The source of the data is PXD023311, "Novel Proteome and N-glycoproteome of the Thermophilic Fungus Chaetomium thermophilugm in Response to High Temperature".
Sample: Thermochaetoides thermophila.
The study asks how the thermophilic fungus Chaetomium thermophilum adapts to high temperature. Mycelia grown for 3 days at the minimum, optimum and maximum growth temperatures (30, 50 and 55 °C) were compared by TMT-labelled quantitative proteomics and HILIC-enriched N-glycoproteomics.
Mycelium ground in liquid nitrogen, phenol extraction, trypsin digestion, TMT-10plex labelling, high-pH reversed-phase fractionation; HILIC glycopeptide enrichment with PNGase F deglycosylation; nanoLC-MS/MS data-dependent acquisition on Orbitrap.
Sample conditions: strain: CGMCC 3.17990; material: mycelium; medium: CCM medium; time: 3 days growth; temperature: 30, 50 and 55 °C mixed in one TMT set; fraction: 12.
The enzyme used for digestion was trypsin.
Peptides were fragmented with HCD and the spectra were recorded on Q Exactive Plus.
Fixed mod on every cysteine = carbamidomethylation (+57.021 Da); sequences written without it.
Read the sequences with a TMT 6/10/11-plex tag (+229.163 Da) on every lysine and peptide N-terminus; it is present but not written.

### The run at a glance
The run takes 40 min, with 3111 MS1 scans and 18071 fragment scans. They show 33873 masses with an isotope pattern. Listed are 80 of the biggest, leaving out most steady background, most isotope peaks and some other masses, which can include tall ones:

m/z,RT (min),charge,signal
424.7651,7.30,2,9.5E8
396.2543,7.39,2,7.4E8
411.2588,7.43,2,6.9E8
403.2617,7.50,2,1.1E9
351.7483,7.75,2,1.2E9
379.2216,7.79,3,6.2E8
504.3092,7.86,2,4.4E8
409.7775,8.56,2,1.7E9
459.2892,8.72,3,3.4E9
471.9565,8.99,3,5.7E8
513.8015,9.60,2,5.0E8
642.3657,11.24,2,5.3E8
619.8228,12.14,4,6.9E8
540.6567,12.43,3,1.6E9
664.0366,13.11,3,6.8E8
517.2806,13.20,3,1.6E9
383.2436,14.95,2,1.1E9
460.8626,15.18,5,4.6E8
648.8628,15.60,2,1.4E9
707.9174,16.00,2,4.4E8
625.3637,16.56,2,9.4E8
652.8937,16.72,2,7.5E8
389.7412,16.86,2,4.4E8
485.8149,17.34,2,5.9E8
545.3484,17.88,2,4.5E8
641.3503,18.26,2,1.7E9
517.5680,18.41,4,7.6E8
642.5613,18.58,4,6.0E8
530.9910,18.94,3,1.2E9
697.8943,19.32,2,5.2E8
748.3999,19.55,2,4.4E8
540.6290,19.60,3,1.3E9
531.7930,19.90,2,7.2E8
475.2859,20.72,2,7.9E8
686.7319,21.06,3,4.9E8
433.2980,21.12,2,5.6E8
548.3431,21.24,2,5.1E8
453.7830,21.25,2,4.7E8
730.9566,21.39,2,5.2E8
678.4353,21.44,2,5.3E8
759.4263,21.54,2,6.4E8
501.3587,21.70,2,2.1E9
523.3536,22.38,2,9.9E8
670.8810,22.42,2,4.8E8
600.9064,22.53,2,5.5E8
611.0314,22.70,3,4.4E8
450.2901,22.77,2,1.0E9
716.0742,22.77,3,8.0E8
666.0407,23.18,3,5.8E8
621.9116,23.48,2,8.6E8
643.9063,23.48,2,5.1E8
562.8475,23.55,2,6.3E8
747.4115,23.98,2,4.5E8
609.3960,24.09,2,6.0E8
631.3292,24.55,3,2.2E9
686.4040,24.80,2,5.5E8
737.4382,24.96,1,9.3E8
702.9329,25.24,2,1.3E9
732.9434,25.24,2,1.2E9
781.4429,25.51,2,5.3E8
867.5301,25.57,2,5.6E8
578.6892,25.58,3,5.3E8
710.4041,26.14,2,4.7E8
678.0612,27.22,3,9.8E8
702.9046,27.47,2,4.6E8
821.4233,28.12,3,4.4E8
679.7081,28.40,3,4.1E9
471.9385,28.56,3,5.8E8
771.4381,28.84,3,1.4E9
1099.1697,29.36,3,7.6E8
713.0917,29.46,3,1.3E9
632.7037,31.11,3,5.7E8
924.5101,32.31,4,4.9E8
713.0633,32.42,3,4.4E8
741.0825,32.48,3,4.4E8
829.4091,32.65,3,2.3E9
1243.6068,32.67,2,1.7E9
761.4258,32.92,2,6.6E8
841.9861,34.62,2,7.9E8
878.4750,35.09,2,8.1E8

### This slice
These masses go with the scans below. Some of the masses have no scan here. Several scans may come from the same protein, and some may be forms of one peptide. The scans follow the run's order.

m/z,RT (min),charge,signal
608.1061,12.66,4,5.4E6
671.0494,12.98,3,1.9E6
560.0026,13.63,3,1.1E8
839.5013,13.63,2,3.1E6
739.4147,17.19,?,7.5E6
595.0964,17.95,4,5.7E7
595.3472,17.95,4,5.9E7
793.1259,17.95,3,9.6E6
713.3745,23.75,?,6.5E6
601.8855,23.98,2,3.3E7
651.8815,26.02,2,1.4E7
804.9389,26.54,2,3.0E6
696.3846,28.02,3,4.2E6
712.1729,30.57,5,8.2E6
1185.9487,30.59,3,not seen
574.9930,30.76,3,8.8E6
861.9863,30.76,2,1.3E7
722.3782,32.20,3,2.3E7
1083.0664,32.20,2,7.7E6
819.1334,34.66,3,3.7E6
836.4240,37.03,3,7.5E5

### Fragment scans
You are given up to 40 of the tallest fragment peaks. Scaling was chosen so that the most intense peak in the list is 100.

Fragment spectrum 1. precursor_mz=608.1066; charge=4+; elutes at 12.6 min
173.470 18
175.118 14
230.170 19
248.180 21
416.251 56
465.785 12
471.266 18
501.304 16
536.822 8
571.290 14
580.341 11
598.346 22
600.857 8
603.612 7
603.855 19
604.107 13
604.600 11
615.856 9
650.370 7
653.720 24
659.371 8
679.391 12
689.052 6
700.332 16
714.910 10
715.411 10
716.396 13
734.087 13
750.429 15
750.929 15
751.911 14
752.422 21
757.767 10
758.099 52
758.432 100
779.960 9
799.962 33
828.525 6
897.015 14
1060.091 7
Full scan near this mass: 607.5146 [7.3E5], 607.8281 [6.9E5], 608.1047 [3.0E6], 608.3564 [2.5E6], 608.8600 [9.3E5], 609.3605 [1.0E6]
Candidate sequences:
1) EKDVAASASNAVKPAAGR - 99%
Protein: Putative myosin MYO2 protein (CTHT_0028070, G0S7G6, Chaetomium thermophilum)
Interpreted peaks:
  416.251 b3^2
  799.962 y15^2
  653.720 b13^3
  230.170 tag ion
  603.855 precursor-NH3^4
  471.266 y5
  501.304 b5^2
  750.929 y14^2 M+1
  750.429 y14^2
  751.911 b11^2
  175.118 y1
  716.396 b10^2
  604.107 precursor-NH3^4 M+1
  465.785 b4^2
  679.391 y12^2
  580.341 b7^2
  715.411 y13^2 M+1
  714.910 y13^2
  615.856 b8^2
  659.371 b9^2
  536.822 b6^2
  650.370 b9-H2O^2
  828.525 y6

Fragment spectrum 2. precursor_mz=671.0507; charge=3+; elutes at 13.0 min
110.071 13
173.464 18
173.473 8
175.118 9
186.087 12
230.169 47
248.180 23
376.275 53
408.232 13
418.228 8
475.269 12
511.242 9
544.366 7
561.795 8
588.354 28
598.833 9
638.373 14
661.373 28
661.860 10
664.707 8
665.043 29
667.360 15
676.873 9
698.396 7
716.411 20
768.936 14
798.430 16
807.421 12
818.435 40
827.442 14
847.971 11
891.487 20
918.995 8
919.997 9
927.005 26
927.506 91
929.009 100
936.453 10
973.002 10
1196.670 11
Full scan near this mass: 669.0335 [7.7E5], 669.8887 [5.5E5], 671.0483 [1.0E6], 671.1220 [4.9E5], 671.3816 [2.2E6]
Candidate sequences:
1) SSAPSRPLGNVGAPDK - 99%
Protein: Putative sequence-specific DNA binding protein (CTHT_0052380, G0SDN2, Chaetomium thermophilum)
Interpreted peaks:
  376.275 y1
  230.169 tag ion
  818.435 b15^2
  665.043 precursor-H2O^3
  588.354 y3
  716.411 y5
  798.430 b6-NH3
  768.936 y13^2
  408.232 b6^2
  475.269 b3
  847.971 y15^2
  598.833 b10^2
  676.873 b12^2
  698.396 y5-H2O

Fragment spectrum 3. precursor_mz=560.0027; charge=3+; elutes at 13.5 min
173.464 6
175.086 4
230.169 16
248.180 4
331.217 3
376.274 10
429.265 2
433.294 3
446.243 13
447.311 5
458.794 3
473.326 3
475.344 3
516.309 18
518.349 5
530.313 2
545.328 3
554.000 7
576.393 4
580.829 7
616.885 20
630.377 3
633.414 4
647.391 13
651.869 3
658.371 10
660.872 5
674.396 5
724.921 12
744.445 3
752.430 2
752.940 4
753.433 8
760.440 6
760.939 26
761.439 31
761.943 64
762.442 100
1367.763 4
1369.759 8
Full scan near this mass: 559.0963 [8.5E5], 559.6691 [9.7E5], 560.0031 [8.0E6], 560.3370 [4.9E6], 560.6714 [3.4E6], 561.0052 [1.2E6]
Candidate sequences:
1) TDLKDEAAK - 99%
Protein: Oligopeptide transporter protein (CTHT_0074600, G0SI59, Chaetomium thermophilum)
Interpreted peaks:
  616.885 y7^2
  516.309 b5^2
  230.169 tag ion
  647.391 y4
  446.243 b2
  376.274 y1
  554.000 precursor-H2O^3
  580.829 b6^2
  518.349 y3
  674.396 y8^2
  447.311 y2
  458.794 b4^2
  331.217 b1
  651.869 b8^2

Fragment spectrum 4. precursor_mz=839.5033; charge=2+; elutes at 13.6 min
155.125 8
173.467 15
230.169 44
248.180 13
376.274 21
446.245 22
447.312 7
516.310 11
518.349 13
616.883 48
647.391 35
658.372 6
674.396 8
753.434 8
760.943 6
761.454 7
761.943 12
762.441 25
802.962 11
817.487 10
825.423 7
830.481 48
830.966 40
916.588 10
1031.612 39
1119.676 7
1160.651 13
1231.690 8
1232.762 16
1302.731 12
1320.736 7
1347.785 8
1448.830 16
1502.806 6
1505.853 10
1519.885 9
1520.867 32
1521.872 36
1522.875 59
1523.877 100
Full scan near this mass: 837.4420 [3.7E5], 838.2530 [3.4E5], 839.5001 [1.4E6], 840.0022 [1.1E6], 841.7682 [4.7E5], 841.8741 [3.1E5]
The same neutral mass as scan 3, in a different charge state and at about the same time. Shared peaks include that scan's b2, b5^2, y1, y2, y3, y4, y7^2 and y8^2.
Candidate sequences:
1) TDLKDEAAK - 99%
Protein: Oligopeptide transporter protein (CTHT_0074600, G0SI59, Chaetomium thermophilum)
Interpreted peaks:
  616.883 y7^2
  230.169 tag ion
  1031.612 b5
  647.391 y4
  446.245 b2
  376.274 y1
  1232.762 y7
  1160.651 b6
  518.349 y3
  1302.731 b8
  516.310 b5^2
  916.588 b4
  674.396 y8^2
  1231.690 b7
  1347.785 y8
  447.312 y2
  1119.676 y6

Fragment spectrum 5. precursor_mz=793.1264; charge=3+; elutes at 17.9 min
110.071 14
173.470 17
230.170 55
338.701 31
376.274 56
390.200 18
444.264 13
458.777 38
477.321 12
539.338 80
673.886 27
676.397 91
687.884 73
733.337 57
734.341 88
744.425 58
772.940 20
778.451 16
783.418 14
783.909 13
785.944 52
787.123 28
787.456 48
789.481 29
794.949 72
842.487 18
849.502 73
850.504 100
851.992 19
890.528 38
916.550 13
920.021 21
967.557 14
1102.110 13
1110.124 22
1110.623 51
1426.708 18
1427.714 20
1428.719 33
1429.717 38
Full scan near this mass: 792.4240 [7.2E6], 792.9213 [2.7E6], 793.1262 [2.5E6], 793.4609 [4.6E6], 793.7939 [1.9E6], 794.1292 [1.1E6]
Candidate sequences:
1) VDKDATTGQLTIHYK - 99%
Protein: Glutathione reductase (CTHT_0001910, G0RZ70, Chaetomium thermophilum)
Interpreted peaks:
  676.397 y3
  539.338 y2
  687.884 b9^2
  794.949 b11^2
  744.425 b10^2
  376.274 y1
  230.170 tag ion
  785.944 b11-H2O^2
  787.456 precursor-NH3^3
  890.528 y5
  458.777 b4^2
  338.701 y3^2
  789.481 y4
  787.123 precursor-H2O^3
  920.021 b13^2
  842.487 b12-H2O^2
  967.557 y13^2
  110.071 imm(H)
  444.264 b2
  916.550 b4

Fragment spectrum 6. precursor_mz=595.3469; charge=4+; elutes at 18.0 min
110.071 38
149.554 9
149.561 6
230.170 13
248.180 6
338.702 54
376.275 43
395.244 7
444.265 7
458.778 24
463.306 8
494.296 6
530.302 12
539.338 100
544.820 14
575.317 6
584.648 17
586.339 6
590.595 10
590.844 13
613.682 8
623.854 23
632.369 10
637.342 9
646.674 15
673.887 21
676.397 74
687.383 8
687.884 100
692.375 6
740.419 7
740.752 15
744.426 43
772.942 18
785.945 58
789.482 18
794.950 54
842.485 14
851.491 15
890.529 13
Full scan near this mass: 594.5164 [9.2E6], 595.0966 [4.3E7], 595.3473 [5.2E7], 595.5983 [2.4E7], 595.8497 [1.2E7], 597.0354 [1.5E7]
Candidate sequences:
1) VDKDATTGQLTIHYK as its M+1 isotope - 99%
Protein: Glutathione reductase (CTHT_0001910, G0RZ70, Chaetomium thermophilum)
Interpreted peaks:
  687.884 b9^2
  539.338 y2
  676.397 y3
  785.945 b11-H2O^2
  338.702 y3^2
  794.950 b11^2
  744.426 b10^2
  376.275 y1
  110.071 imm(H)
  458.778 b4^2
  623.854 b8^2
  789.482 y4
  851.491 b12^2
  842.485 b12-H2O^2
  544.820 b6^2
  890.529 y5
  590.844 precursor-NH3^4
  230.170 tag ion
  590.595 precursor-H2O^4
  687.383 y10-NH3^2
  613.682 b13^3
  444.265 b2
  395.244 y4^2
  494.296 b5^2
  586.339 b7-H2O^2

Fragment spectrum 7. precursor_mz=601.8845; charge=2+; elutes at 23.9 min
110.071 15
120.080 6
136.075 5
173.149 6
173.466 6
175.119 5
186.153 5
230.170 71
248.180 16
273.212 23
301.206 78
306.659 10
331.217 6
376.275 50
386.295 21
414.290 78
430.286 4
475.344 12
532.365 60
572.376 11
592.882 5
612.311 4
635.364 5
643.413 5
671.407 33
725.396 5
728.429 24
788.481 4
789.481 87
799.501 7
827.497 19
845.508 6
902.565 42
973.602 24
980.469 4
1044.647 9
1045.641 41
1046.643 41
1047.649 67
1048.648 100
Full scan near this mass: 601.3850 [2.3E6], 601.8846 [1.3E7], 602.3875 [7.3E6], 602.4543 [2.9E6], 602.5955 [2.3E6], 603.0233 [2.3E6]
Candidate sequences:
1) AIWAGVK - 95%
Protein: Oligopeptide transporter protein (CTHT_0074600, G0SI59, Chaetomium thermophilum)
Interpreted peaks:
  789.481 y5
  301.206 b1
  414.290 b2
  230.170 tag ion
  532.365 y3
  376.275 y1
  902.565 y6
  671.407 b4
  728.429 b5
  273.212 a1
  386.295 a2
  827.497 b6
  475.344 y2
  572.376 a3
  799.501 a6
  592.882 precursor-H2O^2
  643.413 a4

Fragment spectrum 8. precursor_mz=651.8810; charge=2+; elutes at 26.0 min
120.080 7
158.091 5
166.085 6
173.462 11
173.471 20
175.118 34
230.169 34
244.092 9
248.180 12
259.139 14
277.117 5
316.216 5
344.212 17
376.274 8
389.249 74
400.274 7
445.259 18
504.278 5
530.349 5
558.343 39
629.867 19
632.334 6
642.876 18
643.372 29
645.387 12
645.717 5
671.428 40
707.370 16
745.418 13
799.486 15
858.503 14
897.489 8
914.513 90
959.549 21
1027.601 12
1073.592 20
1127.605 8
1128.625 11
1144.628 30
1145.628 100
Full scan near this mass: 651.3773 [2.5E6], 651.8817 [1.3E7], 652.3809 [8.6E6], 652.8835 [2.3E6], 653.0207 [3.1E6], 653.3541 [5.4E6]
Candidate sequences:
1) NTLIQDLTR - 99%
Protein: GB1/RHD3-type G domain-containing protein (SEY1, G0RYQ1, Chaetomium thermophilum)
Interpreted peaks:
  914.513 b6
  389.249 y3
  671.428 b4
  558.343 b3
  230.169 tag ion
  175.118 y1
  643.372 precursor-NH3^2
  959.549 y8
  642.876 precursor-H2O^2
  445.259 b2
  344.212 b1
  799.486 b5
  858.503 y7
  259.139 y2-NH3
  745.418 y6
  1027.601 b7
  244.092 int. QD
  897.489 b6-NH3
  632.334 y5
  316.216 a1
  530.349 a3
  504.278 y4
  158.091 y1-NH3

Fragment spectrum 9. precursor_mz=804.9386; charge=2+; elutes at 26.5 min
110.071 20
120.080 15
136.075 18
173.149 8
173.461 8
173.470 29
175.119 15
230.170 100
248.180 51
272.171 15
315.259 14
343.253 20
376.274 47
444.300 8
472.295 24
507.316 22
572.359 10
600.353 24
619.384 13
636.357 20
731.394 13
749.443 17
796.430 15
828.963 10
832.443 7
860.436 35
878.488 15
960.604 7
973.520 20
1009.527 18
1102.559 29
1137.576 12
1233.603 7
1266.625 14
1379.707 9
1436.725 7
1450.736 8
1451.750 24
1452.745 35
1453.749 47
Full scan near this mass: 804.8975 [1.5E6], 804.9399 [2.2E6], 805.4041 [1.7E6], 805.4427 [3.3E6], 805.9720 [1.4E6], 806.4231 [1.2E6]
Candidate sequences:
1) LEQMEIEMK - 99%
Protein: Putative myosin MYO2 protein (CTHT_0028070, G0S7G6, Chaetomium thermophilum)
Interpreted peaks:
  230.170 tag ion
  376.274 y1
  860.436 b5
  1102.559 b7
  600.353 b3
  472.295 b2
  507.316 y2
  973.520 b6
  636.357 y3
  343.253 b1
  1009.527 y6
  749.443 y4
  796.430 precursor-NH3^2
  878.488 y5
  315.259 a1
  1266.625 y8
  731.394 b4
  1137.576 y7
  572.359 a3
  444.300 a2
  832.443 a5
  1233.603 b8

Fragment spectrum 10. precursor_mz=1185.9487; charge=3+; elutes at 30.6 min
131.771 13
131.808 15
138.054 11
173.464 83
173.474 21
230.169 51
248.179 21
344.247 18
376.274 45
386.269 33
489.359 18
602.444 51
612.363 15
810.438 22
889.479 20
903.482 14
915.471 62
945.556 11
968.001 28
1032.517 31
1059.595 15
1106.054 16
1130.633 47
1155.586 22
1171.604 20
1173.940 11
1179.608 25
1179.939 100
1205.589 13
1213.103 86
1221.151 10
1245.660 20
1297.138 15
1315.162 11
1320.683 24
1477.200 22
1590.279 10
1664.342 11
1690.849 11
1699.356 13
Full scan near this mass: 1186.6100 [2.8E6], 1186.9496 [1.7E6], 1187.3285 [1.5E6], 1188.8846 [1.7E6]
Candidate sequences:
1) RPETSDAEFKWEEFVDANNNDLLK as its M+1 isotope - 99%
Protein: methionine--tRNA ligase (CTHT_0026690, G0S6M0, Chaetomium thermophilum)
Interpreted peaks:
  1179.939 precursor-NH3^3
  1213.103 b16^2
  915.471 b6
  602.444 y3
  230.169 tag ion
  1130.633 y8
  376.274 y1
  386.269 b1
  1032.517 b13^2
  968.001 b12^2
  1179.608 precursor-H2O^3
  1320.683 y18^2
  810.438 b10^2
  1155.586 b15^2
  1477.200 b21^2
  1245.660 y9
  489.359 y2
  1106.054 b14^2
  1297.138 b18-NH3^2
  1059.595 y7
  612.363 b3
  903.482 b11^2
  945.556 y6
  1590.279 b23^2

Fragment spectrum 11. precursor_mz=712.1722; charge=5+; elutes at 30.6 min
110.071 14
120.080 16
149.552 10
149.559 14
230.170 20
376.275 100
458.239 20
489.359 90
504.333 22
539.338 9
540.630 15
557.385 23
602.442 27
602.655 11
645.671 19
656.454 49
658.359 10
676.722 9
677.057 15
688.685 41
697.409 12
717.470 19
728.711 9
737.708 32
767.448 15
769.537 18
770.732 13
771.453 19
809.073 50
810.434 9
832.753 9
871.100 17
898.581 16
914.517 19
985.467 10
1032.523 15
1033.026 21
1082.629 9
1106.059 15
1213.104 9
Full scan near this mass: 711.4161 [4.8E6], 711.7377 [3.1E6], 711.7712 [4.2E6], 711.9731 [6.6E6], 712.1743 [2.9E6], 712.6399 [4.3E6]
Candidate sequences:
1) RPETSDAEFKWEEFVDANNNDLLK as its M+2 isotope - 85%
2) RPETSDAEFKWEEFVDANNN[Deamidated]DLLK as its M+1 isotope - 10%
The extra dalton could be deamidation or an isotope peak.
Protein: methionine--tRNA ligase (CTHT_0026690, G0S6M0, Chaetomium thermophilum)
Interpreted peaks, taking the likeliest candidate:
  376.275 y1
  489.359 y2
  809.073 b16^3
  688.685 b13^3
  737.708 b14^3
  602.442 y3
  1033.026 b13^2 M+1
  230.170 tag ion
  458.239 b6^2
  717.470 y4
  645.671 b12^3
  120.080 imm(F)
  540.630 b10^3
  1106.059 b14^2
  1032.523 b13^2
  770.732 b15^3
  602.655 b11^3
  810.434 b10^2
  1213.104 b16^2
  832.753 b17^3

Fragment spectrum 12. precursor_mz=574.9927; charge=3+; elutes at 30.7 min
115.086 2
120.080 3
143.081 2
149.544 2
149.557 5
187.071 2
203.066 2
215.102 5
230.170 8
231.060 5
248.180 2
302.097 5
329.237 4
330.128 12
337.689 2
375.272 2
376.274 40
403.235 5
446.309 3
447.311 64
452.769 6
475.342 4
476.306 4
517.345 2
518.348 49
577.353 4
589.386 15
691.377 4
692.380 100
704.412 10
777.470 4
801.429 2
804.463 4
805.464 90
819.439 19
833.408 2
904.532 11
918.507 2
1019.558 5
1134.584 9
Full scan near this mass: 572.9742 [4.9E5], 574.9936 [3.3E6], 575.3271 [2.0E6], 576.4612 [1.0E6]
Candidate sequences:
1) VFTDIVDDAAAK - 99%
Protein: GB1/RHD3-type G domain-containing protein (SEY1, G0RYQ1, Chaetomium thermophilum)
Interpreted peaks:
  692.380 b4
  805.464 b5
  447.311 y2
  518.348 y3
  376.274 y1
  819.439 y6
  589.386 y4
  330.128 int. VDD
  904.532 b6
  704.412 y5
  1134.584 b8
  230.170 tag ion
  1019.558 b7
  215.102 int. VD
  231.060 int. DD
  302.097 int. DDA
  476.306 b2
  577.353 b3
  777.470 a5
  329.237 b1
  120.080 imm(F)
  187.071 int. DA
  143.081 int. AA
  801.429 y6-H2O
  203.066 int. DD-CO
  115.086 int. AA-CO
  918.507 y7

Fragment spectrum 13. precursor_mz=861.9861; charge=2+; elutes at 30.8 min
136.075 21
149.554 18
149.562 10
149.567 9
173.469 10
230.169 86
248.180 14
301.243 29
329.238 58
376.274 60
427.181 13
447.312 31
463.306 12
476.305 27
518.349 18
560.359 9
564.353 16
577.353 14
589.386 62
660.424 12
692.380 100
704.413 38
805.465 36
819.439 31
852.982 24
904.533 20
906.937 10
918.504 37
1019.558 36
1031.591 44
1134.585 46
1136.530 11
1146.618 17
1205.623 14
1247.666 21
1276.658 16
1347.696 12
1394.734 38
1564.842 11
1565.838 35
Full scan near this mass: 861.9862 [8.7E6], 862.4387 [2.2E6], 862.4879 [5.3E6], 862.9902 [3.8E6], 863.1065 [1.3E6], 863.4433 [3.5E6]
The same neutral mass as scan 12, in a different charge state and at about the same time. The peaks in common include scan 12's b8, y1, y2, y3, y4, y5, y6 and y7.
Candidate sequences:
1) VFTDIVDDAAAK - 99%
Protein: GB1/RHD3-type G domain-containing protein (SEY1, G0RYQ1, Chaetomium thermophilum)
Interpreted peaks:
  692.380 b4
  230.169 tag ion
  589.386 y4
  376.274 y1
  329.238 b1
  1134.585 b8
  1031.591 y8
  704.413 y5
  1394.734 y11
  918.504 y7
  1019.558 b7
  805.465 b5
  819.439 y6
  447.312 y2
  301.243 a1
  476.305 b2
  852.982 precursor-H2O^2
  1247.666 y10
  904.533 b6
  518.349 y3
  1146.618 y9
  1276.658 b10
  1205.623 b9
  577.353 b3
  1347.696 b11

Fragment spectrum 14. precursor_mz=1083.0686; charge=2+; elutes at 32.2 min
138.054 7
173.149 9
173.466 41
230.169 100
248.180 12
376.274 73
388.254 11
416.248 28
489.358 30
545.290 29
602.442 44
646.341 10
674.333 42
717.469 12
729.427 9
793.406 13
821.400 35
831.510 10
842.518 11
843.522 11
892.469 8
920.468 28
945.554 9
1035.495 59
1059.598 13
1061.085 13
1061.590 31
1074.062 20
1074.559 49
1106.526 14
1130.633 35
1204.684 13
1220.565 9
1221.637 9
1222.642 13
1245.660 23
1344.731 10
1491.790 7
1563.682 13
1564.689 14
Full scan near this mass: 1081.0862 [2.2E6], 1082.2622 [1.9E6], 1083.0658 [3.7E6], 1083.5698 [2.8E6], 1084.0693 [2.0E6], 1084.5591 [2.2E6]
Candidate sequences:
1) WEEFVDANNNDLLK - 99%
Protein: methionine--tRNA ligase (CTHT_0026690, G0S6M0, Chaetomium thermophilum)
Interpreted peaks:
  230.169 tag ion
  376.274 y1
  1035.495 b6
  1074.559 precursor-NH3^2
  602.442 y3
  674.333 b3
  821.400 b4
  1130.633 y8
  489.358 y2
  545.290 b2
  416.248 b1
  920.468 b5
  1245.660 y9
  1074.062 precursor-H2O^2
  1106.526 b7
  1564.689 b11 M+1
  793.406 a4
  1563.682 b11
  1059.598 y7
  717.469 y4
  388.254 a1
  831.510 y5
  646.341 a3
  1344.731 y10
  1220.565 b8
  945.554 y6
  892.469 a5
  1491.790 y11

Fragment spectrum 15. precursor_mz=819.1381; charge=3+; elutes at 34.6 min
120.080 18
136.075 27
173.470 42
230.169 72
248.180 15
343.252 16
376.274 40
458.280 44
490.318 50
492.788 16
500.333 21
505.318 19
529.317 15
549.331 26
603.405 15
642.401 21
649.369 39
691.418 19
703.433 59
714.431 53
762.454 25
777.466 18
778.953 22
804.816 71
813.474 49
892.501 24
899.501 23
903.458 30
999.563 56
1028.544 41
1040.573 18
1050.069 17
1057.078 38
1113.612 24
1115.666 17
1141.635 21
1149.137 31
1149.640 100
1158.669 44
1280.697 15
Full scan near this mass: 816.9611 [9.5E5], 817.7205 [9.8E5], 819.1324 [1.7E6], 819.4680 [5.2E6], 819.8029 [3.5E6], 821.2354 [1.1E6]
Candidate sequences:
1) LDALQEELRPWLASVEK - 99%
Protein: methionine--tRNA ligase (CTHT_0026690, G0S6M0, Chaetomium thermophilum)
Interpreted peaks:
  230.169 tag ion
  999.563 y15^2
  714.431 y10^2
  458.280 b2
  1158.669 y8
  1028.544 b7
  376.274 y1
  649.369 b9^2
  1057.078 y16^2
  762.454 y5
  899.501 b6
  778.953 y11^2
  642.401 b4
  1141.635 b8
  505.318 y2
  691.418 y4
  1040.573 b16^2
  343.252 b1
  1280.697 b9-NH3
  529.317 b3

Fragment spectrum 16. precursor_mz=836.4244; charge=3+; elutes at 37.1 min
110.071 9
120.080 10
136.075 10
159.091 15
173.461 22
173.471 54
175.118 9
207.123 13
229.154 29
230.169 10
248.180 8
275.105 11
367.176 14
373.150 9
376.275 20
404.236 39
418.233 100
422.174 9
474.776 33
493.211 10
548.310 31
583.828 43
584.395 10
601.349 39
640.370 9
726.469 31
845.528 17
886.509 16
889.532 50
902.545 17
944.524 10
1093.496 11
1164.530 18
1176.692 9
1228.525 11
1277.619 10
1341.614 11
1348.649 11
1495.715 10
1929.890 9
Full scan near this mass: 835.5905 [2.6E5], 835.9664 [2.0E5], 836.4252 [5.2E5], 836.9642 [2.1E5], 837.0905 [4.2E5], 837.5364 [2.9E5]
Candidate sequences:
1) ATQAPHLFAIAEEAFM[Oxidation]DMLR - 45%
2) ATQAPHLFAIAEEAFMDM[Oxidation]LR - 40%
Localization is not certain.
Protein: Putative myosin MYO2 protein (CTHT_0028070, G0S7G6, Chaetomium thermophilum)
Interpreted peaks, taking the likeliest candidate:
  418.233 b6^2
  583.828 b9^2
  601.349 b4
  474.776 b7^2
  548.310 b8^2
  1164.530 y10-CH4SO
  1228.525 y10
  1348.649 y12-CH4SO
  1341.614 y11
  1093.496 y9-CH4SO
  120.080 imm(F)
  1495.715 y13-CH4SO
  230.169 tag ion
  1277.619 y11-CH4SO
  175.118 y1
  640.370 b10^2
  110.071 imm(H)

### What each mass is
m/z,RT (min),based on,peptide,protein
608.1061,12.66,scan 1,EKDVAASASNAVKPAAGR,Putative myosin MYO2 protein (G0S7G6)
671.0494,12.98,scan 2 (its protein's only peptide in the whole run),SSAPSRPLGNVGAPDK,Putative sequence-specific DNA binding protein (G0SDN2) (rests on one peptide)
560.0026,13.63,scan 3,TDLKDEAAK,Oligopeptide transporter protein (G0SI59)
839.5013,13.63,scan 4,TDLKDEAAK,Oligopeptide transporter protein (G0SI59)
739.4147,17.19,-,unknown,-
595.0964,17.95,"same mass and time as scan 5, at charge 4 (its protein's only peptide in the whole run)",VDKDATTGQLTIHYK,Glutathione reductase (G0RZ70) (rests on one peptide)
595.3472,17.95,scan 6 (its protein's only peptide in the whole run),VDKDATTGQLTIHYK as its M+1 isotope,Glutathione reductase (G0RZ70) (rests on one peptide)
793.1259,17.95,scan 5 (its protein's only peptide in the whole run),VDKDATTGQLTIHYK,Glutathione reductase (G0RZ70) (rests on one peptide)
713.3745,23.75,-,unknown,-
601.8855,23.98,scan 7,AIWAGVK,Oligopeptide transporter protein (G0SI59)
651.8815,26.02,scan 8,NTLIQDLTR,SEY1
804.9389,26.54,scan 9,LEQMEIEMK,Putative myosin MYO2 protein (G0S7G6)
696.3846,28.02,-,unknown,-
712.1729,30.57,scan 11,RPETSDAEFKWEEFVDANNNDLLK as its M+2 isotope,methionine--tRNA ligase (G0S6M0)
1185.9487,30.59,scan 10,RPETSDAEFKWEEFVDANNNDLLK as its M+1 isotope,methionine--tRNA ligase (G0S6M0)
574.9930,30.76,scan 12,VFTDIVDDAAAK,SEY1
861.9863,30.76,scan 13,VFTDIVDDAAAK,SEY1
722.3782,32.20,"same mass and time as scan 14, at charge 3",WEEFVDANNNDLLK,methionine--tRNA ligase (G0S6M0)
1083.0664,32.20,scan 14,WEEFVDANNNDLLK,methionine--tRNA ligase (G0S6M0)
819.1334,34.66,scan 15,LDALQEELRPWLASVEK,methionine--tRNA ligase (G0S6M0)
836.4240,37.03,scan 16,ATQAPHLFAIAEEAFM[Oxidation]DMLR (site uncertain),Putative myosin MYO2 protein (G0S7G6)

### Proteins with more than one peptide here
- Scans 1, 9 and 16: 3 peptides of Putative myosin MYO2 protein (CTHT_0028070, G0S7G6, Chaetomium thermophilum). These scans cover residues 138-157, 619-636 and 1005-1013 of its 1597 residues.
- Scans 3, 4 and 7: 2 peptides of Oligopeptide transporter protein (CTHT_0074600, G0SI59, Chaetomium thermophilum). These scans cover residues 27-35 and 389-395 of its 745 residues.
- Scans 8, 12 and 13: 2 peptides of GB1/RHD3-type G domain-containing protein (SEY1, G0RYQ1, Chaetomium thermophilum). These scans cover residues 206-214 and 551-562 of its 859 residues.
- Scans 10, 11, 14 and 15: 3 peptides of methionine--tRNA ligase (CTHT_0026690, G0S6M0, Chaetomium thermophilum). These scans cover residues 221-237 and 401-424 of its 676 residues.